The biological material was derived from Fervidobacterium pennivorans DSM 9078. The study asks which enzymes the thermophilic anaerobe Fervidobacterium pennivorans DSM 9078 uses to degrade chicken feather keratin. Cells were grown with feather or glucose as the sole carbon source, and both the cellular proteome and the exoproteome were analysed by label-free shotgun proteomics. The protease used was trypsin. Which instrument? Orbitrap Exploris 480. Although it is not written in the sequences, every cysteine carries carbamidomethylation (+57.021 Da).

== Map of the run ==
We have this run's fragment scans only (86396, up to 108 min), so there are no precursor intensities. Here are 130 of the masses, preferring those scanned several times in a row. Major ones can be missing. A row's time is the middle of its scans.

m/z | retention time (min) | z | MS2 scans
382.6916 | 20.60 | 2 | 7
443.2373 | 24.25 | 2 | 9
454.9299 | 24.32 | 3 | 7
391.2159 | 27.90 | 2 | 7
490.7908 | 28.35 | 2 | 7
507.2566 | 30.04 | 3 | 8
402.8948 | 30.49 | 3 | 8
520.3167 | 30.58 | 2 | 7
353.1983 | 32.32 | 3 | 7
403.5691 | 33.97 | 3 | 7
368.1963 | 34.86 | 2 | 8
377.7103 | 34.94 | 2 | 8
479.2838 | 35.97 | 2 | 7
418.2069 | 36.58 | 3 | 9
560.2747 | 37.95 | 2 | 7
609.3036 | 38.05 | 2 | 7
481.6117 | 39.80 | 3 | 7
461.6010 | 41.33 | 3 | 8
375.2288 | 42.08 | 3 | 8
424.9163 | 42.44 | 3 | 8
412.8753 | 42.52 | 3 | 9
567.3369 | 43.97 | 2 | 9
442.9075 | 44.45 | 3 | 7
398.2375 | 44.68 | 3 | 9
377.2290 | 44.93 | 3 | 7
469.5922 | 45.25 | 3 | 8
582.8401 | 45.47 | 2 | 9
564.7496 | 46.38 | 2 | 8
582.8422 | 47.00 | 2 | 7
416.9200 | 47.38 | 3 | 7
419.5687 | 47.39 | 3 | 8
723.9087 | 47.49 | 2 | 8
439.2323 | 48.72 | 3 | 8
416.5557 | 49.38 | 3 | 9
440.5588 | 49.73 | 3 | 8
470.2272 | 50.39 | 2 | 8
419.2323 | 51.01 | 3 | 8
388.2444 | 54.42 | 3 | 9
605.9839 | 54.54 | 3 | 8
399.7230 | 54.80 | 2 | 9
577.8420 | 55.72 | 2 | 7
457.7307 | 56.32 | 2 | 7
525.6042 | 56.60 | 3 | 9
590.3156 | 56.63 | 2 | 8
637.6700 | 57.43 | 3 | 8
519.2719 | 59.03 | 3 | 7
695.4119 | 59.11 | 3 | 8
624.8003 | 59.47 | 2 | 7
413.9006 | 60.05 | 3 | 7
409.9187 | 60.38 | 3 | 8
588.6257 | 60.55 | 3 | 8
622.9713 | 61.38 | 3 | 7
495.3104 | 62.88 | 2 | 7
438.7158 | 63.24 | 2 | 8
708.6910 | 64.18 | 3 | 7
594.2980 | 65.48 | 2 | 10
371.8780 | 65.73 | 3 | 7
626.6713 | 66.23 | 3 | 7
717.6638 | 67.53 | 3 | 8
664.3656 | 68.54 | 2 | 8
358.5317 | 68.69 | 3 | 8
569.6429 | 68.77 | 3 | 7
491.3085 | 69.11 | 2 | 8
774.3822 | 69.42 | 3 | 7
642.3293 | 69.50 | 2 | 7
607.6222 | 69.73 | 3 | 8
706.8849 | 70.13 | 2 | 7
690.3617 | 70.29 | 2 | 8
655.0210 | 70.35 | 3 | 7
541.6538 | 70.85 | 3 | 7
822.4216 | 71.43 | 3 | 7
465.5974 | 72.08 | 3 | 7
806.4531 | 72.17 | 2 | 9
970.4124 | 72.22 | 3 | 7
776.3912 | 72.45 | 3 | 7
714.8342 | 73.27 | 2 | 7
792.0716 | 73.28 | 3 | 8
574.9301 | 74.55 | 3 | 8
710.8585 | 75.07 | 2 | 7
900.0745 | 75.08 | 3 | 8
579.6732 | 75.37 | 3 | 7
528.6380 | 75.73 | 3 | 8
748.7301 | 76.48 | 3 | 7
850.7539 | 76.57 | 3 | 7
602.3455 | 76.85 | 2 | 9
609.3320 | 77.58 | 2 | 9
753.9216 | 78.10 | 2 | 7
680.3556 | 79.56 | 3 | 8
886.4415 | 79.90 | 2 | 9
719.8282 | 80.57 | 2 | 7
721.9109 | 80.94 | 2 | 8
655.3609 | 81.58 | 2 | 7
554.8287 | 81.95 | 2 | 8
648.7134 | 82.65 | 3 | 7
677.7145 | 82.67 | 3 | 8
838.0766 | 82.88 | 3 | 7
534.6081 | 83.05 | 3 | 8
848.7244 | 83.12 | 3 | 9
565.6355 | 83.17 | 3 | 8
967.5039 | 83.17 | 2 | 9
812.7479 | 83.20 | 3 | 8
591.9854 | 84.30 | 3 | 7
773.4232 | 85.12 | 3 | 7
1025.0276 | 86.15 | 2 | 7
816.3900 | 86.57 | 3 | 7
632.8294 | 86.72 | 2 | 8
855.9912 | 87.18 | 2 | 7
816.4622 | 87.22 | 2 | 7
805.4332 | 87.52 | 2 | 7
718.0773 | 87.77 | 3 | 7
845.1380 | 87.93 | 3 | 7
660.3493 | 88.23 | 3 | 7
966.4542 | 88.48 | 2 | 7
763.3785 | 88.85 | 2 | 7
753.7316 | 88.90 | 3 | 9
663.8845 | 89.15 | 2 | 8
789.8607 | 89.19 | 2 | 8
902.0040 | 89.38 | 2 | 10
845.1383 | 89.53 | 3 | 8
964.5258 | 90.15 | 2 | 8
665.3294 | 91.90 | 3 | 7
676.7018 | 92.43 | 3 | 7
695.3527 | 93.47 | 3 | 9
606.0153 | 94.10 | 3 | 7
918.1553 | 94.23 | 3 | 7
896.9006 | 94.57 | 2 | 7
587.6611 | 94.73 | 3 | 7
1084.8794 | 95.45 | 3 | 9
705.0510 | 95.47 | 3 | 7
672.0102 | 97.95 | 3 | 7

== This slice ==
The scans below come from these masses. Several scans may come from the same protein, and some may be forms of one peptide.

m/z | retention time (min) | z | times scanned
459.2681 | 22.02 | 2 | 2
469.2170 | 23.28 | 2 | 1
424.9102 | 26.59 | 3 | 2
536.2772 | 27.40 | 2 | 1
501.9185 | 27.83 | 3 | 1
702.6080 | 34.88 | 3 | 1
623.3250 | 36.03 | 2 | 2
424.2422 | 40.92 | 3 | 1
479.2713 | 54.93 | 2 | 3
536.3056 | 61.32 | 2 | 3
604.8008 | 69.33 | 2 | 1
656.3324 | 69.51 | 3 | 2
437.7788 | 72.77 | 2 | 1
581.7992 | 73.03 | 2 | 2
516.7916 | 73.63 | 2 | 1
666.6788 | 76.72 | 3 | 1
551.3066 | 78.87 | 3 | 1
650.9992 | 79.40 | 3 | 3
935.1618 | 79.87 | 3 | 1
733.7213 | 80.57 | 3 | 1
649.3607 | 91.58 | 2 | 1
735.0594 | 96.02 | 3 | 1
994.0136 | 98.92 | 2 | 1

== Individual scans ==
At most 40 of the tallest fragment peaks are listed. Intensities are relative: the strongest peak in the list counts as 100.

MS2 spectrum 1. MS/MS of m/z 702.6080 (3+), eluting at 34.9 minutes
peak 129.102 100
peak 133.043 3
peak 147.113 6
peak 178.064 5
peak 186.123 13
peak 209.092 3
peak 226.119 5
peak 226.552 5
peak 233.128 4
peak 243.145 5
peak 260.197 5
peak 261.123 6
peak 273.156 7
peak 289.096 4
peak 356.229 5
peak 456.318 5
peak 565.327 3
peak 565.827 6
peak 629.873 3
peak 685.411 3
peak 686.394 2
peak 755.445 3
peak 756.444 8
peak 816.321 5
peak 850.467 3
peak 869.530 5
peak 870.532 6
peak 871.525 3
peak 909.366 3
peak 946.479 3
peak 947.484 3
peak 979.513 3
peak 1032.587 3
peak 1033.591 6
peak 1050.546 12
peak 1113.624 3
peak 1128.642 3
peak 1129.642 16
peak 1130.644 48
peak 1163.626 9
Peptide: CQWGSGCAEDKECSFER (prob. 0.60)
Source protein: Hydrolase or acyltransferase of alpha/beta superfamily (Ferpe_1695, H9UE10), if the peptide is right
Marked peaks:
  226.12 y3++
  816.32 y14++
  909.37 y15++
  289.10 b2+
  261.12 y4-NH3++
  133.04 a1+

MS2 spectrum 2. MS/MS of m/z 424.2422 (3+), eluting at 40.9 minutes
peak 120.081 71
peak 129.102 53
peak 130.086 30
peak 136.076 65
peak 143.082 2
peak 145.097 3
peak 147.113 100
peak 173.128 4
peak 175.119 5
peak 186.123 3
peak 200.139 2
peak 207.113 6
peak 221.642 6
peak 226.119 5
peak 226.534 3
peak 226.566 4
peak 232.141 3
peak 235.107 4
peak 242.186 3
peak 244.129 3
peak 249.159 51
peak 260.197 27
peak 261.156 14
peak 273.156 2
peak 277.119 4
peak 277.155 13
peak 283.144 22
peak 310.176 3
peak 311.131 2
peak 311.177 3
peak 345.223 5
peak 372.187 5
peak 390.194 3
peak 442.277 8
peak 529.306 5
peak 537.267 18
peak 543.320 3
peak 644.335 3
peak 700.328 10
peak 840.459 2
Peptide: ANKISIDSPLGR (prob. 0.90)
Source protein: Transcription elongation factor GreA (greA, H9UDF0)
Marked peaks:
  175.12 y1+
  232.14 y2+
  345.22 y3+
  442.28 y4+
  221.64 y4++
  529.31 y5+
  644.34 y6+
  543.32 y10++

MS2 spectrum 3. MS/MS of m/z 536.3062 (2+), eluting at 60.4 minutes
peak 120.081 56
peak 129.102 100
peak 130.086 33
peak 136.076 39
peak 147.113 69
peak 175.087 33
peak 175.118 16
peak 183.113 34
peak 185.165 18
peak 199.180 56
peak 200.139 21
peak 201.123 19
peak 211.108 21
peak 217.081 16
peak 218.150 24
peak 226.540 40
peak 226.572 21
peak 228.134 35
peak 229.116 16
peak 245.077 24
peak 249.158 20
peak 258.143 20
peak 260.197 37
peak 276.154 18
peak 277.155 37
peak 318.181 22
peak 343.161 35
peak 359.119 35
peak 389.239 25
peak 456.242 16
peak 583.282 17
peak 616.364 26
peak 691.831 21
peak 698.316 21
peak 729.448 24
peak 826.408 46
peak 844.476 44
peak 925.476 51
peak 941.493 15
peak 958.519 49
Peptide: LNDLNLLEK (prob. 0.99)
Source protein: Hydrolase or acyltransferase of alpha/beta superfamily (Ferpe_1695, H9UE10)
Marked peaks:
  147.11 y1+
  276.15 y2+
  389.24 y3+
  616.36 y5+
  729.45 y6+
  844.48 y7+
  958.52 y8+
  228.13 b2+
  343.16 b3+
  456.24 b4+
  129.10 y1-H2O+
  130.09 y1-NH3+
  258.14 y2-H2O+
  941.49 y8-NH3+
  211.11 b2-NH3+
  200.14 a2+

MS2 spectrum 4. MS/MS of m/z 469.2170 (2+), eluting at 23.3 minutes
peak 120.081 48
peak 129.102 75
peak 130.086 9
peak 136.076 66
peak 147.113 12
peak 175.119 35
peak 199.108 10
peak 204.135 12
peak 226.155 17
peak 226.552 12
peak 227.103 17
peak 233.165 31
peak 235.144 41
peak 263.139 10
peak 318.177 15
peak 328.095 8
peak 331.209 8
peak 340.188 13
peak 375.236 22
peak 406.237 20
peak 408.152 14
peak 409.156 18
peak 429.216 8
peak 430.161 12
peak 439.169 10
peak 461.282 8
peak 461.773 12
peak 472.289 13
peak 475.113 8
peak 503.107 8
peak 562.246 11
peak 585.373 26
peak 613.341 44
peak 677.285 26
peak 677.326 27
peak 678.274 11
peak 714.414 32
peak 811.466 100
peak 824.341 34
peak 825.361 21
Peptide: IFDDENGK (prob. 0.99)
Source protein: D-aminoacyl-tRNA deacylase (dtd, H9UD46)
Marked peaks:
  147.11 y1+
  204.14 y2+
  318.18 y3+
  562.25 y5+
  824.34 y7+
  129.10 y1-H2O+
  130.09 y1-NH3+
  233.17 a2+
  120.08 imm F

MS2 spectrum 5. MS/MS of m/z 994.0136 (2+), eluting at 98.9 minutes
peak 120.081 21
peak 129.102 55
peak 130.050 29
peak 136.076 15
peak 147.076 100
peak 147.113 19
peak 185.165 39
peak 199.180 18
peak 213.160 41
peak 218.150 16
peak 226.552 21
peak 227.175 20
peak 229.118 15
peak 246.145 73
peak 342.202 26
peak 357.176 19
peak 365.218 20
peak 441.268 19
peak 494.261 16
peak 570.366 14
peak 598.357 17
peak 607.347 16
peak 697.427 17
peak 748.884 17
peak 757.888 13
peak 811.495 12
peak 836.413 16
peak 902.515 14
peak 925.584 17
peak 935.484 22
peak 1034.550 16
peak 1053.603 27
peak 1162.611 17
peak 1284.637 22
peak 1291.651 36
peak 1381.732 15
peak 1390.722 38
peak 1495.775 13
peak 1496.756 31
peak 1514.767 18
Peptide: unassigned

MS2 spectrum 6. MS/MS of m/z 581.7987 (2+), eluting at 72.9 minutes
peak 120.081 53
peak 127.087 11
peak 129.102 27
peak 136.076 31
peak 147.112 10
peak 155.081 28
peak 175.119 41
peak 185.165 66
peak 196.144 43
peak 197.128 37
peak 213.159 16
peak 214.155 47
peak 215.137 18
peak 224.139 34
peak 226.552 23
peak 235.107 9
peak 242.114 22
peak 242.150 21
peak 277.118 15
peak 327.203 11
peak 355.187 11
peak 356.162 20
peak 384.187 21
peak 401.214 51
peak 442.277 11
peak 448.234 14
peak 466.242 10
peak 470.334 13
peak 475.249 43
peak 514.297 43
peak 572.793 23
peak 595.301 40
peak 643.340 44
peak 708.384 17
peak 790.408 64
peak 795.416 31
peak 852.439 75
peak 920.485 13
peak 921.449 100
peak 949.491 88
Peptide: QLMFEIPER (prob. 0.99)
Source protein: Transcription elongation factor GreA (greA, H9UDF0)
Marked peaks:
  175.12 y1+
  401.21 y3+
  514.30 y4+
  643.34 y5+
  790.41 y6+
  921.45 y7+
  242.15 b2+
  384.19 y3-NH3+
  224.14 b2-H2O+
  356.16 b3-NH3+
  214.16 a2+
  572.79 prec-H2O++
  277.12 int. FE
  120.08 imm F
Another precursor seems to contribute: VIPGSLFICR/2 at m/z 581.33, with b2+ 213.16, y3+ 448.23, y4+ 595.30, y5+ 708.38, y6+ 795.42, y7+ 852.44, y8+ 949.49

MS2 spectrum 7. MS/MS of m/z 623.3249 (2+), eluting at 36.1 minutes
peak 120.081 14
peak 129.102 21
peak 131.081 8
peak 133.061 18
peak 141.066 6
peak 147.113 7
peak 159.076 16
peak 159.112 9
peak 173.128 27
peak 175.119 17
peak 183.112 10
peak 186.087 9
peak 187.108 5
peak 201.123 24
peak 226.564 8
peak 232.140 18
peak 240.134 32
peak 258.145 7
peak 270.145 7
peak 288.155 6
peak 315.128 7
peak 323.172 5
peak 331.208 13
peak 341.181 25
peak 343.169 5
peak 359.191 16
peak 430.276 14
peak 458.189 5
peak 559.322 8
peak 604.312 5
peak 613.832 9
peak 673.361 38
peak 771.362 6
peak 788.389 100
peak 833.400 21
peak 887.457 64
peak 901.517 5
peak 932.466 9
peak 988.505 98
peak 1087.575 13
Peptide: ASVTVDNEVVGR (prob. 0.99)
Source protein: D-aminoacyl-tRNA deacylase (dtd, H9UD46)
Marked peaks:
  175.12 y1+
  232.14 y2+
  331.21 y3+
  430.28 y4+
  559.32 y5+
  673.36 y6+
  788.39 y7+
  887.46 y8+
  988.51 y9+
  1087.58 y10+
  159.08 b2+
  258.15 b3+
  359.19 b4+
  771.36 y7-NH3+
  141.07 b2-H2O+
  240.13 b3-H2O+
  341.18 b4-H2O+
  131.08 a2+
  159.11 int. SV-CO
  173.13 int. VT-CO
  183.11 int. VT-H2O
  187.11 int. SV
  201.12 int. VT
  270.15 int. SVT-H2O
  288.16 int. SVT
  458.19 int. VDNE

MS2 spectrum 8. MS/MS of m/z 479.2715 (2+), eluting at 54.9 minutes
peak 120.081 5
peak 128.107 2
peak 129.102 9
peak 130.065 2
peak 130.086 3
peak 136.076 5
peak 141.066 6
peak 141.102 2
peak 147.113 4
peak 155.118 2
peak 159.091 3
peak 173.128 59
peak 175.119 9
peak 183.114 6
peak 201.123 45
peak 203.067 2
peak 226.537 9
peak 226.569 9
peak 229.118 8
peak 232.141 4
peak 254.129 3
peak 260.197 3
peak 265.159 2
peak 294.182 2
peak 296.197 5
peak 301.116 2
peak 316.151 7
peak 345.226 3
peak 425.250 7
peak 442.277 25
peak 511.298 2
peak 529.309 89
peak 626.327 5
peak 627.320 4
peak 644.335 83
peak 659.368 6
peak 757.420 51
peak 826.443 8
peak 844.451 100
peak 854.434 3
Compared with scan 2, the neutral mass is about 313.18 Da lighter. The peaks in common include scan 2's y1+, y2+, y3+, y4+, y5+ and y6+.
Peptide: ISIDSPLGR (prob. 0.99)
Source protein: Transcription elongation factor GreA (greA, H9UDF0)
Marked peaks:
  175.12 y1+
  232.14 y2+
  345.23 y3+
  442.28 y4+
  529.31 y5+
  265.16 y5++
  644.34 y6+
  757.42 y7+
  844.45 y8+
  201.12 b2+
  425.25 y4-NH3+
  511.30 y5-H2O+
  626.33 y6-H2O+
  826.44 y8-H2O+
  183.11 b2-H2O+
  296.20 b3-H2O+
  173.13 a2+
  203.07 int. DS
  229.12 int. ID
  316.15 int. SID

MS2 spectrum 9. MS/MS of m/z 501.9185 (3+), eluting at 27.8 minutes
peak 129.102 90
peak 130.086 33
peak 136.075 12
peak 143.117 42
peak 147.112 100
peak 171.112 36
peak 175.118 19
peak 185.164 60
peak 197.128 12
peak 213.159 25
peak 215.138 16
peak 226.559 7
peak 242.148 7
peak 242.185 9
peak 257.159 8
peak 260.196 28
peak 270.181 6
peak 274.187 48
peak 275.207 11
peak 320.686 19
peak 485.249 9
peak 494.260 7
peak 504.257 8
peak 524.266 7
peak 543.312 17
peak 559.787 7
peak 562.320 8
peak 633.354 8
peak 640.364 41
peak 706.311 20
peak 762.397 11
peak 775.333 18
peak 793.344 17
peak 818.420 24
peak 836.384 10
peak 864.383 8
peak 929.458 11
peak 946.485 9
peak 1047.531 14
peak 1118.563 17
Peptide: RPSYSDSAPPDLAK (prob. 0.85)
Source protein: D-aminoacyl-tRNA deacylase (dtd, H9UD46)
Marked peaks:
  147.11 y1+
  543.31 y5+
  640.36 y6+
  320.69 y6++
  504.26 b4+
  706.31 b6+
  793.34 b7+
  864.38 b8+
  129.10 y1-H2O+
  130.09 y1-NH3+
  775.33 b7-H2O+
  836.38 a8+
  494.26 int. PPDLA
  136.08 imm Y

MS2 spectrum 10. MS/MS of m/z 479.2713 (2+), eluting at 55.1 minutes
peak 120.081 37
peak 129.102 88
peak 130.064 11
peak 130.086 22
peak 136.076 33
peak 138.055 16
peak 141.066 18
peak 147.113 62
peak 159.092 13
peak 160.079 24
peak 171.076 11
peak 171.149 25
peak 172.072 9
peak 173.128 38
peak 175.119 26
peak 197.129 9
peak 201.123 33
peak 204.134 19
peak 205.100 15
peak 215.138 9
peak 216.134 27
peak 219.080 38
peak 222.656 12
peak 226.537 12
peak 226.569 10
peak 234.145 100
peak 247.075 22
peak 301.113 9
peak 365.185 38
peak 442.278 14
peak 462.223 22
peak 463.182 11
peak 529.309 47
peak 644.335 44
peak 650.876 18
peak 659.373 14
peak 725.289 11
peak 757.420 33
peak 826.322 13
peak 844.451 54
Same precursor as scan 8 and at about the same time. Shared peaks include scan 8's b2+, y1+, y4+, y5+, y6+, y7+ and y8+.
Peptide: ISIDSPLGR (prob. 0.99)
Source protein: Transcription elongation factor GreA (greA, H9UDF0)
Marked peaks:
  175.12 y1+
  442.28 y4+
  529.31 y5+
  644.34 y6+
  757.42 y7+
  844.45 y8+
  201.12 b2+
  173.13 a2+

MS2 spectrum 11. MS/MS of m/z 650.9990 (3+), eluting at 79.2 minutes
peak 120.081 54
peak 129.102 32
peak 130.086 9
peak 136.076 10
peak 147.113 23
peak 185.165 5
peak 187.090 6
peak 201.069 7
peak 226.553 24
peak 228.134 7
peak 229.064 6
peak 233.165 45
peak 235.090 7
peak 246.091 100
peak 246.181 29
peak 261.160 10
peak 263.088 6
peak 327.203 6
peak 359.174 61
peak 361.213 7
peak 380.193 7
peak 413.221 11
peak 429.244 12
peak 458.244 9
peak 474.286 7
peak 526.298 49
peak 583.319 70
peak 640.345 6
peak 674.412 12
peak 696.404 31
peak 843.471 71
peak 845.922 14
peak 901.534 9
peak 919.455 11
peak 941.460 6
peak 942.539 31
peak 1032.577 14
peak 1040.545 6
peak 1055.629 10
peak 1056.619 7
Peptide: IFDDENGKMNLSLLDVK (prob. 0.99)
Source protein: D-aminoacyl-tRNA deacylase (dtd, H9UD46)
Marked peaks:
  147.11 y1+
  246.18 y2+
  361.21 y3+
  474.29 y4+
  674.41 y6+
  901.53 y8+
  1032.58 y9+
  845.92 y15++
  919.46 y16++
  261.16 b2+
  129.10 y1-H2O+
  130.09 y1-NH3+
  233.17 a2+
  120.08 imm F
Another precursor seems to contribute: MNLVFLGPPGAGK/2 at m/z 650.86, with b2+ 246.09, b3+ 359.17, y5+ 429.24, b4+ 458.24, y6+ 526.30, y7+ 583.32, y8+ 696.40, y9+ 843.47, y10+ 942.54, y11+ 1055.63

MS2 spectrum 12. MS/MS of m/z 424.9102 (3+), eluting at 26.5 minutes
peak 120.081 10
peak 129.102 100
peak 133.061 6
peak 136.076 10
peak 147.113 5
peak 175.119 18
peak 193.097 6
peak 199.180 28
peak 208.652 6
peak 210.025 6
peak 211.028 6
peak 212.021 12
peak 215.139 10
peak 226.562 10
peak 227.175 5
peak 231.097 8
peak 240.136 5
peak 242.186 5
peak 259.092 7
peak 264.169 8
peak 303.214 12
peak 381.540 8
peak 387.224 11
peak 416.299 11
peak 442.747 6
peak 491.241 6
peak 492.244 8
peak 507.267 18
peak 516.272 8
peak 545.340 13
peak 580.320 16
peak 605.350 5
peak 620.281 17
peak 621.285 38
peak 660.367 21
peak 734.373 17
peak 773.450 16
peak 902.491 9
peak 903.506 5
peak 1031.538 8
Peptide: LKEELDELKR (prob. 0.99)
Source protein: Transcription elongation factor GreA (greA, H9UDF0)
Marked peaks:
  175.12 y1+
  303.21 y2+
  416.30 y3+
  208.65 y3++
  545.34 y4+
  660.37 y5+
  773.45 y6+
  902.49 y7+
  1031.54 y8+
  516.27 y8++
  580.32 y9++
  242.19 b2+
  264.17 y4-H2O++
  442.75 y7-H2O++
  507.27 y8-H2O++

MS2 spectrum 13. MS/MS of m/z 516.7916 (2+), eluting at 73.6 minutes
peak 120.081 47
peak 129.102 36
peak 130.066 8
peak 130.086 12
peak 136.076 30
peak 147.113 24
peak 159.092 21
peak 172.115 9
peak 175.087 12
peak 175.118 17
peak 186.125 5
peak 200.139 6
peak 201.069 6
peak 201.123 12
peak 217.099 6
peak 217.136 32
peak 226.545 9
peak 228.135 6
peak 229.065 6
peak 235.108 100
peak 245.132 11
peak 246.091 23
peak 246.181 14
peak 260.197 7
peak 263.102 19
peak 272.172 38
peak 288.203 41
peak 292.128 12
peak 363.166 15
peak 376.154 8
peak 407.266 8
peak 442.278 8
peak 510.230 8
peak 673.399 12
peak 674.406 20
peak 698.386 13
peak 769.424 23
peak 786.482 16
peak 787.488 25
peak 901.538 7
Relative to scan 11, this peptide measures about 918.41 Da lighter. Shared peaks include that scan's y1+, y2+, y6+ and y8+.
Peptide: MNLSLLDVK (prob. 0.99)
Source protein: D-aminoacyl-tRNA deacylase (dtd, H9UD46)
Marked peaks:
  147.11 y1+
  246.18 y2+
  674.41 y6+
  787.49 y7+
  901.54 y8+
  246.09 b2+
  129.10 y1-H2O+
  130.09 y1-NH3+
  229.07 b2-NH3+

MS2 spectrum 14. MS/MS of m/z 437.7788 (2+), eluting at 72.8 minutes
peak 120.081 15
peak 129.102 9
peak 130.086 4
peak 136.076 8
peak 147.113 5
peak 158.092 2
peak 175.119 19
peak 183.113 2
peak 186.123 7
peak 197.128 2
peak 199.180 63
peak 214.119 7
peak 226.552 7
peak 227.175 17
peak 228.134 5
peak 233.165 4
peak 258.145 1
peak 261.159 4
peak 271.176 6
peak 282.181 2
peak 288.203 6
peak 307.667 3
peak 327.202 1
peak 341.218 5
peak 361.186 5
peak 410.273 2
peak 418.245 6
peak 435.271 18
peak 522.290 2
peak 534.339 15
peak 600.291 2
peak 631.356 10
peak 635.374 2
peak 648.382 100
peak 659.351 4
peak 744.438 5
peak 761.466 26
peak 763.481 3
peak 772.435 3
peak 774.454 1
Peptide: LLNVFLR (prob. 0.99)
Source protein: Hydrolase or acyltransferase of alpha/beta superfamily (Ferpe_1695, H9UE10)
Marked peaks:
  175.12 y1+
  288.20 y2+
  435.27 y3+
  534.34 y4+
  648.38 y5+
  761.47 y6+
  227.18 b2+
  341.22 b3+
  158.09 y1-NH3+
  271.18 y2-NH3+
  418.25 y3-NH3+
  631.36 y5-NH3+
  744.44 y6-NH3+
  199.18 a2+
  186.12 int. NV-CO
  214.12 int. NV
  228.13 int. LN
  233.17 int. FL-CO
  261.16 int. FL
  327.20 int. LNV
  361.19 int. NVF
  120.08 imm F

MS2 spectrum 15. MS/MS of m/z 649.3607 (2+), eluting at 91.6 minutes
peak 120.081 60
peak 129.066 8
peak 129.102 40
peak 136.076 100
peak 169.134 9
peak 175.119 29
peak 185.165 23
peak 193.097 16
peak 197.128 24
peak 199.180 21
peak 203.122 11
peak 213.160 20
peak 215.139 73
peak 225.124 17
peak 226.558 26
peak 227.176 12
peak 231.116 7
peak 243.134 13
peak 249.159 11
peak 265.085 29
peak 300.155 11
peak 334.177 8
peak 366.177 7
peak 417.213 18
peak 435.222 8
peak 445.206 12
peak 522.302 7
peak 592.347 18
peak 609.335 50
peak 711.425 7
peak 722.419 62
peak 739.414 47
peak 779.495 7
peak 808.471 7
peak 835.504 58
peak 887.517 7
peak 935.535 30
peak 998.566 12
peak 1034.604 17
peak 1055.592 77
Peptide: EIGYLISTFVR (prob. 0.99)
Source protein: Hydrolase or acyltransferase of alpha/beta superfamily (Ferpe_1695, H9UE10)
Marked peaks:
  175.12 y1+
  522.30 y4+
  609.34 y5+
  722.42 y6+
  835.50 y7+
  998.57 y8+
  1055.59 y9+
  243.13 b2+
  300.16 b3+
  225.12 b2-H2O+
  445.21 b4-H2O+
  215.14 a2+
  199.18 int. LI-CO
  227.18 int. LI
  334.18 int. IGY
  435.22 int. STFV
  120.08 imm F
  136.08 imm Y

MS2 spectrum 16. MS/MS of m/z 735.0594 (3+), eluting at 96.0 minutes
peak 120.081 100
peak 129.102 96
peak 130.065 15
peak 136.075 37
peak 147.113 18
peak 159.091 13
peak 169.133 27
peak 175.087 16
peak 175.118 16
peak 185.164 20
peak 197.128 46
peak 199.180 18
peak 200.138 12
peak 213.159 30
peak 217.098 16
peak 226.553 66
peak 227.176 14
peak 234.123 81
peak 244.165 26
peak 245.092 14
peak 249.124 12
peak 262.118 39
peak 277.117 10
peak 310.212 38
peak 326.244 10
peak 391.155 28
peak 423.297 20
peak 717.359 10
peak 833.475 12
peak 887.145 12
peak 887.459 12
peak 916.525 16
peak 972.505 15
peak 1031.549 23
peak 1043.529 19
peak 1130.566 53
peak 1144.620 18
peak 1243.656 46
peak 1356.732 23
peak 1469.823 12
Peptide: NFEFPVLIISAEEDNIKPK (prob. 0.99)
Source protein: Hydrolase or acyltransferase of alpha/beta superfamily (Ferpe_1695, H9UE10)
Marked peaks:
  147.11 y1+
  244.17 y2+
  972.51 y8+
  1043.53 y9+
  1130.57 y10+
  1243.66 y11+
  1356.73 y12+
  1469.82 y13+
  833.48 y15++
  262.12 b2+
  391.16 b3+
  129.10 y1-H2O+
  245.09 b2-NH3+
  234.12 a2+
  169.13 int. PV-CO
  185.16 int. VL-CO
  197.13 int. PV
  199.18 int. LI-CO
  213.16 int. VL
  227.18 int. LI
  249.12 int. FE-CO
  277.12 int. FE
  310.21 int. PVL
  326.24 int. VLI
  423.30 int. PVLI
  120.08 imm F

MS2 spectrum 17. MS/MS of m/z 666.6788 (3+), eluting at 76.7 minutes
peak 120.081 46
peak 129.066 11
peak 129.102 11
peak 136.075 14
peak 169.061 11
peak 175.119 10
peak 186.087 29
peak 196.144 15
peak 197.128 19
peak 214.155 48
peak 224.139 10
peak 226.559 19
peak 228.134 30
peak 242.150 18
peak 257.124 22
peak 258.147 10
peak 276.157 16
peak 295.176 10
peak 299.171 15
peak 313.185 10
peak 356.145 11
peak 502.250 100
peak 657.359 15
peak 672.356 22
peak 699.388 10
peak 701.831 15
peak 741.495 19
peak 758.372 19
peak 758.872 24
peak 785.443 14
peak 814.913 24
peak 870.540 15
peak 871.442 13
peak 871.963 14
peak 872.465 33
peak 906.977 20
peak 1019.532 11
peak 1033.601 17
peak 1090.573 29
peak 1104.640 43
Peptide: GQALIISQFTLYGDCRR (prob. 0.90)
Source protein: D-aminoacyl-tRNA deacylase (dtd, H9UD46)
Marked peaks:
  175.12 y1+
  701.83 y11++
  758.37 y12++
  814.91 y13++
  906.98 y15++
  186.09 b2+
  257.12 b3+
  169.06 b2-NH3+
  120.08 imm F
  136.08 imm Y
  758.87 y12++ isotope
Another precursor seems to contribute: QIAFSLGIPEEK/2 at m/z 666.36, with b2+ 242.15, y2+ 276.16, b3+ 313.19, y4+ 502.25, y6+ 672.36, y7+ 785.44, y10+ 1090.57

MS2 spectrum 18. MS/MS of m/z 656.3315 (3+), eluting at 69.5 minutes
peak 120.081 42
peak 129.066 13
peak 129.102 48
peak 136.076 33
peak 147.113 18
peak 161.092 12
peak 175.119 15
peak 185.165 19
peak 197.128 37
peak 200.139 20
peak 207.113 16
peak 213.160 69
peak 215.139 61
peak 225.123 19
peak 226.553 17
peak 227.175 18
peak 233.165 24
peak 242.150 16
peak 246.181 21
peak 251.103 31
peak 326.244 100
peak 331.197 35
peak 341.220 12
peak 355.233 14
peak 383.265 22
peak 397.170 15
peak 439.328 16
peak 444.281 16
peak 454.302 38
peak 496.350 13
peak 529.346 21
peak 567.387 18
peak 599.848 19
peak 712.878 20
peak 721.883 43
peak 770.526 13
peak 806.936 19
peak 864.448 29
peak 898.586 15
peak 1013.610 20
Peptide: IFDDENGKM[Oxidation]NLSLLDVK (prob. 0.60)
Source protein: D-aminoacyl-tRNA deacylase (dtd, H9UD46), if the peptide is right
Marked peaks:
  147.11 y1+
  246.18 y2+
  129.10 y1-H2O+
  233.17 a2+
  120.08 imm F

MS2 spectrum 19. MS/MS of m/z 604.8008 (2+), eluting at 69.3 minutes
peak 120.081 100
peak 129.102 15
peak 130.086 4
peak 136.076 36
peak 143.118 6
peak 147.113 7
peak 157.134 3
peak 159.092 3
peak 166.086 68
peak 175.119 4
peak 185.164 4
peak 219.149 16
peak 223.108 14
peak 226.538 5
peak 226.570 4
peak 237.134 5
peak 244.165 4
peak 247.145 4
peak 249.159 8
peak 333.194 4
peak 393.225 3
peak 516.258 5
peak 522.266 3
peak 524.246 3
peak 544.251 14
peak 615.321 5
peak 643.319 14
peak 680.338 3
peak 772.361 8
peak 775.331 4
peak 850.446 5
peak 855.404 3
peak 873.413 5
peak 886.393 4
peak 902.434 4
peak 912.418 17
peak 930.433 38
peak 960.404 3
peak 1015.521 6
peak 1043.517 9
Peptide: SYGVHVETGIF (prob. 0.99)
Source protein: D-aminoacyl-tRNA deacylase (dtd, H9UD46)
Marked peaks:
  166.09 y1+
  544.25 b5+
  643.32 b6+
  772.36 b7+
  873.41 b8+
  930.43 b9+
  1043.52 b10+
  522.27 b10++
  855.40 b8-H2O+
  912.42 b9-H2O+
  223.11 a2+
  516.26 a5+
  615.32 a6+
  902.43 a9+
  1015.52 a10+
  237.13 int. VH
  393.23 int. GVHV
  120.08 imm F
  136.08 imm Y

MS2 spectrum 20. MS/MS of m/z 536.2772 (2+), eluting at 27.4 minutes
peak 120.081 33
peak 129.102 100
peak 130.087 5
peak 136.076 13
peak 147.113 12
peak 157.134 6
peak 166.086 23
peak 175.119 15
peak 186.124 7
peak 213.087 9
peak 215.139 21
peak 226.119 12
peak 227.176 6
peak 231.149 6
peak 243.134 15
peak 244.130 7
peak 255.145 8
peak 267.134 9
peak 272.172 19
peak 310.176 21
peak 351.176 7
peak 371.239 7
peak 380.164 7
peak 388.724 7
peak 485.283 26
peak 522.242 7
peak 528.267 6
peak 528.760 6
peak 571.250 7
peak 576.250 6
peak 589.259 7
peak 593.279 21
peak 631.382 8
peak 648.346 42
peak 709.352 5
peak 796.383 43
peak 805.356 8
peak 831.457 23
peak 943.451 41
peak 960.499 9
Peptide: KFSEEIYR (prob. 0.99)
Source protein: Hydrolase or acyltransferase of alpha/beta superfamily (Ferpe_1695, H9UE10)
Marked peaks:
  175.12 y1+
  709.35 y5+
  796.38 y6+
  943.45 y7+
  120.08 imm F
  136.08 imm Y

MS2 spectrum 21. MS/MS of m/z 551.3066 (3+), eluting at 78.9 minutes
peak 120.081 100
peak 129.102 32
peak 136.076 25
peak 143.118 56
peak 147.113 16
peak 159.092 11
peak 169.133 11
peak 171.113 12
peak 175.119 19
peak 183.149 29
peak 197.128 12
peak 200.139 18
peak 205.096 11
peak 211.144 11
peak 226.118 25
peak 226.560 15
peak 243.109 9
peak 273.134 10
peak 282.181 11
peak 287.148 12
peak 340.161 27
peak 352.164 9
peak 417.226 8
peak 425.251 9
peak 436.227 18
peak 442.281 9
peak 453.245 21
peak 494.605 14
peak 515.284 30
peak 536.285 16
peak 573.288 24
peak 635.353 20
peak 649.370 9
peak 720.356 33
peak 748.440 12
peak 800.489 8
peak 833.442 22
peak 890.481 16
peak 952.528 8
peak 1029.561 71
Peptide: GIPQNIPVLFHNFR (prob. 0.99)
Source protein: Hydrolase or acyltransferase of alpha/beta superfamily (Ferpe_1695, H9UE10)
Marked peaks:
  175.12 y1+
  436.23 y3+
  573.29 y4+
  287.15 y4++
  720.36 y5+
  833.44 y6+
  417.23 y6++
  1029.56 y8+
  515.28 y8++
  494.61 y12+++
  171.11 b2+
  352.16 y5-NH3++
  143.12 a2+
  169.13 int. PV-CO
  183.15 int. IP-CO
  197.13 int. PV
  211.14 int. IP
  226.12 int. PQ
  243.11 int. QN
  340.16 int. PQN
  453.25 int. IPQN
  649.37 int. PQNIPV
  120.08 imm F

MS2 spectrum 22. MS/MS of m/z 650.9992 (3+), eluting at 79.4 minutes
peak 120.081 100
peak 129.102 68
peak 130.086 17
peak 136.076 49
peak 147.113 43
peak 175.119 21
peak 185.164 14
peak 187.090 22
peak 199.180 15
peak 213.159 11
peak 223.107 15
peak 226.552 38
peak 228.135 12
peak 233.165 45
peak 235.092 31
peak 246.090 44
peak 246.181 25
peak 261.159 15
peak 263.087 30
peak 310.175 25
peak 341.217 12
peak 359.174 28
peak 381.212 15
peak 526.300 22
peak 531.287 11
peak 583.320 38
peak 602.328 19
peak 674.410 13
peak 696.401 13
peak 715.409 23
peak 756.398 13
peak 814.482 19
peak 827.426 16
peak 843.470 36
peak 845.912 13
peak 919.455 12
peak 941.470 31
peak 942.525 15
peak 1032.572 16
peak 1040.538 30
Same precursor as scan 11 and at about the same time. Shared peaks include that scan's b2+, y1+, y2+, y6+, y9+, y15++ and y16++.
Peptide: IFDDENGKMNLSLLDVK (prob. 0.90)
Source protein: D-aminoacyl-tRNA deacylase (dtd, H9UD46)
Marked peaks:
  147.11 y1+
  246.18 y2+
  674.41 y6+
  1032.57 y9+
  845.91 y15++
  919.46 y16++
  261.16 b2+
  129.10 y1-H2O+
  130.09 y1-NH3+
  233.17 a2+
  120.08 imm F
Another precursor seems to contribute: MNLVFLGPPGAGK/2 at m/z 650.86, with b2+ 246.09, b3+ 359.17, y6+ 526.30, y7+ 583.32, y8+ 696.40, y9+ 843.47

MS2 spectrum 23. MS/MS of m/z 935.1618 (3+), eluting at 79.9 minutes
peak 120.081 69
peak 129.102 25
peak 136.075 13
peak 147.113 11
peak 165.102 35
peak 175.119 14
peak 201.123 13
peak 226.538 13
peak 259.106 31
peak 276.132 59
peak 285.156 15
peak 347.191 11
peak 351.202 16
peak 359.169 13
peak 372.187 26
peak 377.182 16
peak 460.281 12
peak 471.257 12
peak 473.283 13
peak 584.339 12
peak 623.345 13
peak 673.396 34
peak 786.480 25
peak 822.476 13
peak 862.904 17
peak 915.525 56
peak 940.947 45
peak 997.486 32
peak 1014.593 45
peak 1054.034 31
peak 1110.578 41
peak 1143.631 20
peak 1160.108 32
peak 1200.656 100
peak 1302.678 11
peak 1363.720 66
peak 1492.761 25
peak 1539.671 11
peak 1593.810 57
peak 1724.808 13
Peptide: ISNGLVILLGVGKDDNEEDAKYLAEK (prob. 0.99)
Source protein: D-aminoacyl-tRNA deacylase (dtd, H9UD46)
Marked peaks:
  147.11 y1+
  347.19 y3+
  460.28 y4+
  623.35 y5+
  822.48 y7+
  1539.67 y13+
  1724.81 y15+
  862.90 y15++
  940.95 y17++
  997.49 y18++
  1054.03 y19++
  1110.58 y20++
  1160.11 y21++
  201.12 b2+
  372.19 b4+
  584.34 b6+
  129.10 y1-H2O+
  259.11 int. SNG
  285.16 int. NGL
  136.08 imm Y
Another precursor seems to contribute: FQTEYGEVEITVNAIR/2 at m/z 934.97, with y1+ 175.12, b2+ 276.13, b3+ 377.18, y4+ 473.28, y6+ 673.40, y7+ 786.48, y8+ 915.53, y9+ 1014.59, y10+ 1143.63, y11+ 1200.66, y12+ 1363.72, y13+ 1492.76, y14+ 1593.81

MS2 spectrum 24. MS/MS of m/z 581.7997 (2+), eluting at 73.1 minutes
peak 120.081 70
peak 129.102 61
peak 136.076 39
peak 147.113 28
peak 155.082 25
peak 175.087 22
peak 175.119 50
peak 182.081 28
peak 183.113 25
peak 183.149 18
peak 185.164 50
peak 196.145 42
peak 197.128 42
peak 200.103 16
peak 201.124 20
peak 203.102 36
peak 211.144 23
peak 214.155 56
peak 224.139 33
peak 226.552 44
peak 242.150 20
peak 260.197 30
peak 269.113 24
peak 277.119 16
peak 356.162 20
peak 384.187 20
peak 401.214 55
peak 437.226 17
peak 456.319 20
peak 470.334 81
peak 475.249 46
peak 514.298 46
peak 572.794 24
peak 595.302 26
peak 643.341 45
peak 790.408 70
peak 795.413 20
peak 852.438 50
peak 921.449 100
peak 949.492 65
Same precursor as scan 6 and at about the same time. Recurring here: that scan's b2+, y1+, y3+, y4+, y5+, y6+ and y7+.
Peptide: QLMFEIPER (prob. 0.99)
Source protein: Transcription elongation factor GreA (greA, H9UDF0)
Marked peaks:
  175.12 y1+
  401.21 y3+
  514.30 y4+
  643.34 y5+
  790.41 y6+
  921.45 y7+
  242.15 b2+
  384.19 y3-NH3+
  224.14 b2-H2O+
  356.16 b3-NH3+
  214.16 a2+
  572.79 prec-H2O++
  120.08 imm F
Another precursor seems to contribute: VIPGSLFICR/2 at m/z 581.33, with y4+ 595.30, y6+ 795.41, y7+ 852.44, y8+ 949.49

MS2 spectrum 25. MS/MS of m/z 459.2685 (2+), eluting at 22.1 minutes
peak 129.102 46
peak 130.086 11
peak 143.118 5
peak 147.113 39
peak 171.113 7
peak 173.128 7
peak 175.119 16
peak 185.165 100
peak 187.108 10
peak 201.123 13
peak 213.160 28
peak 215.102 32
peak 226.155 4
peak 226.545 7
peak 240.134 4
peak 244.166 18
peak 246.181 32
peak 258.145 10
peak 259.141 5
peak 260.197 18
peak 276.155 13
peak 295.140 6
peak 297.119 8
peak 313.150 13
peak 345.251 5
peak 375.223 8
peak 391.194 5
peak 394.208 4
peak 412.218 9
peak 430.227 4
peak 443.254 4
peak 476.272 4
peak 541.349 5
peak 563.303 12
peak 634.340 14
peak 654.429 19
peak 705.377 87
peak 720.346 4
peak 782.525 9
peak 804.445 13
Peptide: QIISTVEK (prob. 0.50); alternatively KVVDSLEK (prob. 0.35); alternatively IQTTVVEK (prob. 0.05)
Source protein: UvrD-like helicase ATP-binding domain-containing protein (JM64_03755, A0A172T2I6), if the peptide is right
Marked peaks (best match):
  147.11 y1+
  276.16 y2+
  375.22 y3+
  476.27 y4+
  563.30 y5+
  129.10 y1-H2O+
  130.09 y1-NH3+
  258.15 y2-H2O+

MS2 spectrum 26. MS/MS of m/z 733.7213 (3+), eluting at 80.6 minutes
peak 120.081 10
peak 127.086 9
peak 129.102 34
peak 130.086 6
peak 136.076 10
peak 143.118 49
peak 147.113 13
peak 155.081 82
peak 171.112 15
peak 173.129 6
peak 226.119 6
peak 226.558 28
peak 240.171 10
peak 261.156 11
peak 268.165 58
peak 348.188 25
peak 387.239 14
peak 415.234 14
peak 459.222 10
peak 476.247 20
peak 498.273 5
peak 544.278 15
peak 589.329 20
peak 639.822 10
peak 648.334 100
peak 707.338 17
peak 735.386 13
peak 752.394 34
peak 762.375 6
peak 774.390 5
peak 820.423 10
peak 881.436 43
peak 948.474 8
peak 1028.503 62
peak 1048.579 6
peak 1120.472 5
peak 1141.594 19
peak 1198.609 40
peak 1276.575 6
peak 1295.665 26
Peptide: ISNGLVILLGVGKDDNEEDAK (prob. 0.60)
Source protein: D-aminoacyl-tRNA deacylase (dtd, H9UD46), if the peptide is right
Marked peaks:
  147.11 y1+
  1120.47 y10+
  1276.58 y12+
  129.10 y1-H2O+
  130.09 y1-NH3+
  173.13 a2+
Another precursor seems to contribute: AVPGLFEYIQSNK/2 at m/z 733.39, with b2+ 171.11, y2+ 261.16, b3+ 268.17, y3+ 348.19, y4+ 476.25, y5+ 589.33, y6+ 752.39, y7+ 881.44, y8+ 1028.50, y9+ 1141.59, y10+ 1198.61, y11+ 1295.67

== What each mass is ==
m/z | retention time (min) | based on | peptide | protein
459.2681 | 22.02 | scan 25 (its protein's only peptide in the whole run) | QIISTVEK (only a guess) | UvrD-like helicase ATP-binding domain-containing protein (A0A172T2I6), if the peptide is right (rests on one peptide)
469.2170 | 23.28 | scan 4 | IFDDENGK | dtd
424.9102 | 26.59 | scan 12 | LKEELDELKR | greA
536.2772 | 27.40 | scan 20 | KFSEEIYR | Hydrolase or acyltransferase of alpha/beta superfamily (H9UE10)
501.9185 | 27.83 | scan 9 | RPSYSDSAPPDLAK | dtd
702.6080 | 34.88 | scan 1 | CQWGSGCAEDKECSFER (uncertain) | Hydrolase or acyltransferase of alpha/beta superfamily (H9UE10), if the peptide is right
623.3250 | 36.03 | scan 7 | ASVTVDNEVVGR | dtd
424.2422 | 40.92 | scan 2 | ANKISIDSPLGR | greA
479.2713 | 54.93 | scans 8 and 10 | ISIDSPLGR | greA
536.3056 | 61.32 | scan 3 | LNDLNLLEK | Hydrolase or acyltransferase of alpha/beta superfamily (H9UE10)
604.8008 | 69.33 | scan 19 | SYGVHVETGIF | dtd
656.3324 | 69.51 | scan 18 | IFDDENGKM[Oxidation]NLSLLDVK (uncertain) | dtd, if the peptide is right
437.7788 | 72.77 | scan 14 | LLNVFLR | Hydrolase or acyltransferase of alpha/beta superfamily (H9UE10)
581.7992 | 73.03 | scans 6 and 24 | QLMFEIPER | greA
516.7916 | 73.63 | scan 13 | MNLSLLDVK | dtd
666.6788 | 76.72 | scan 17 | GQALIISQFTLYGDCRR | dtd
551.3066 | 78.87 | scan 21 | GIPQNIPVLFHNFR | Hydrolase or acyltransferase of alpha/beta superfamily (H9UE10)
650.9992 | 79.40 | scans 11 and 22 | IFDDENGKMNLSLLDVK | dtd
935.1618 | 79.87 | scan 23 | ISNGLVILLGVGKDDNEEDAKYLAEK | dtd
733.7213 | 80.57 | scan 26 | ISNGLVILLGVGKDDNEEDAK (uncertain) | dtd, if the peptide is right
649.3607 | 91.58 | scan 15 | EIGYLISTFVR | Hydrolase or acyltransferase of alpha/beta superfamily (H9UE10)
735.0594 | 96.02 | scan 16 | NFEFPVLIISAEEDNIKPK | Hydrolase or acyltransferase of alpha/beta superfamily (H9UE10)
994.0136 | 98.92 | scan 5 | unknown | -

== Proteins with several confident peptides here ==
- Scans 2, 6, 8, 10, 12 and 24: 4 peptides of Transcription elongation factor GreA (greA, H9UDF0). These scans cover residues 14-32 and 115-126 of its 156 residues.
- Scans 3, 14, 15, 16, 20 and 21: 6 peptides of Hydrolase or acyltransferase of alpha/beta superfamily (Ferpe_1695, H9UE10). These scans cover residues 51-64, 195-210, 213-239 and 263-273 of its 277 residues. Scan 1 may belong here too.
- Scans 4, 7, 9, 11, 13, 17, 19, 22 and 23: 8 peptides of D-aminoacyl-tRNA deacylase (dtd, H9UD46). These scans cover residues 11-48, 54-87, 90-103 and 115-125 of its 149 residues. Scans 18 and 26 may belong here too.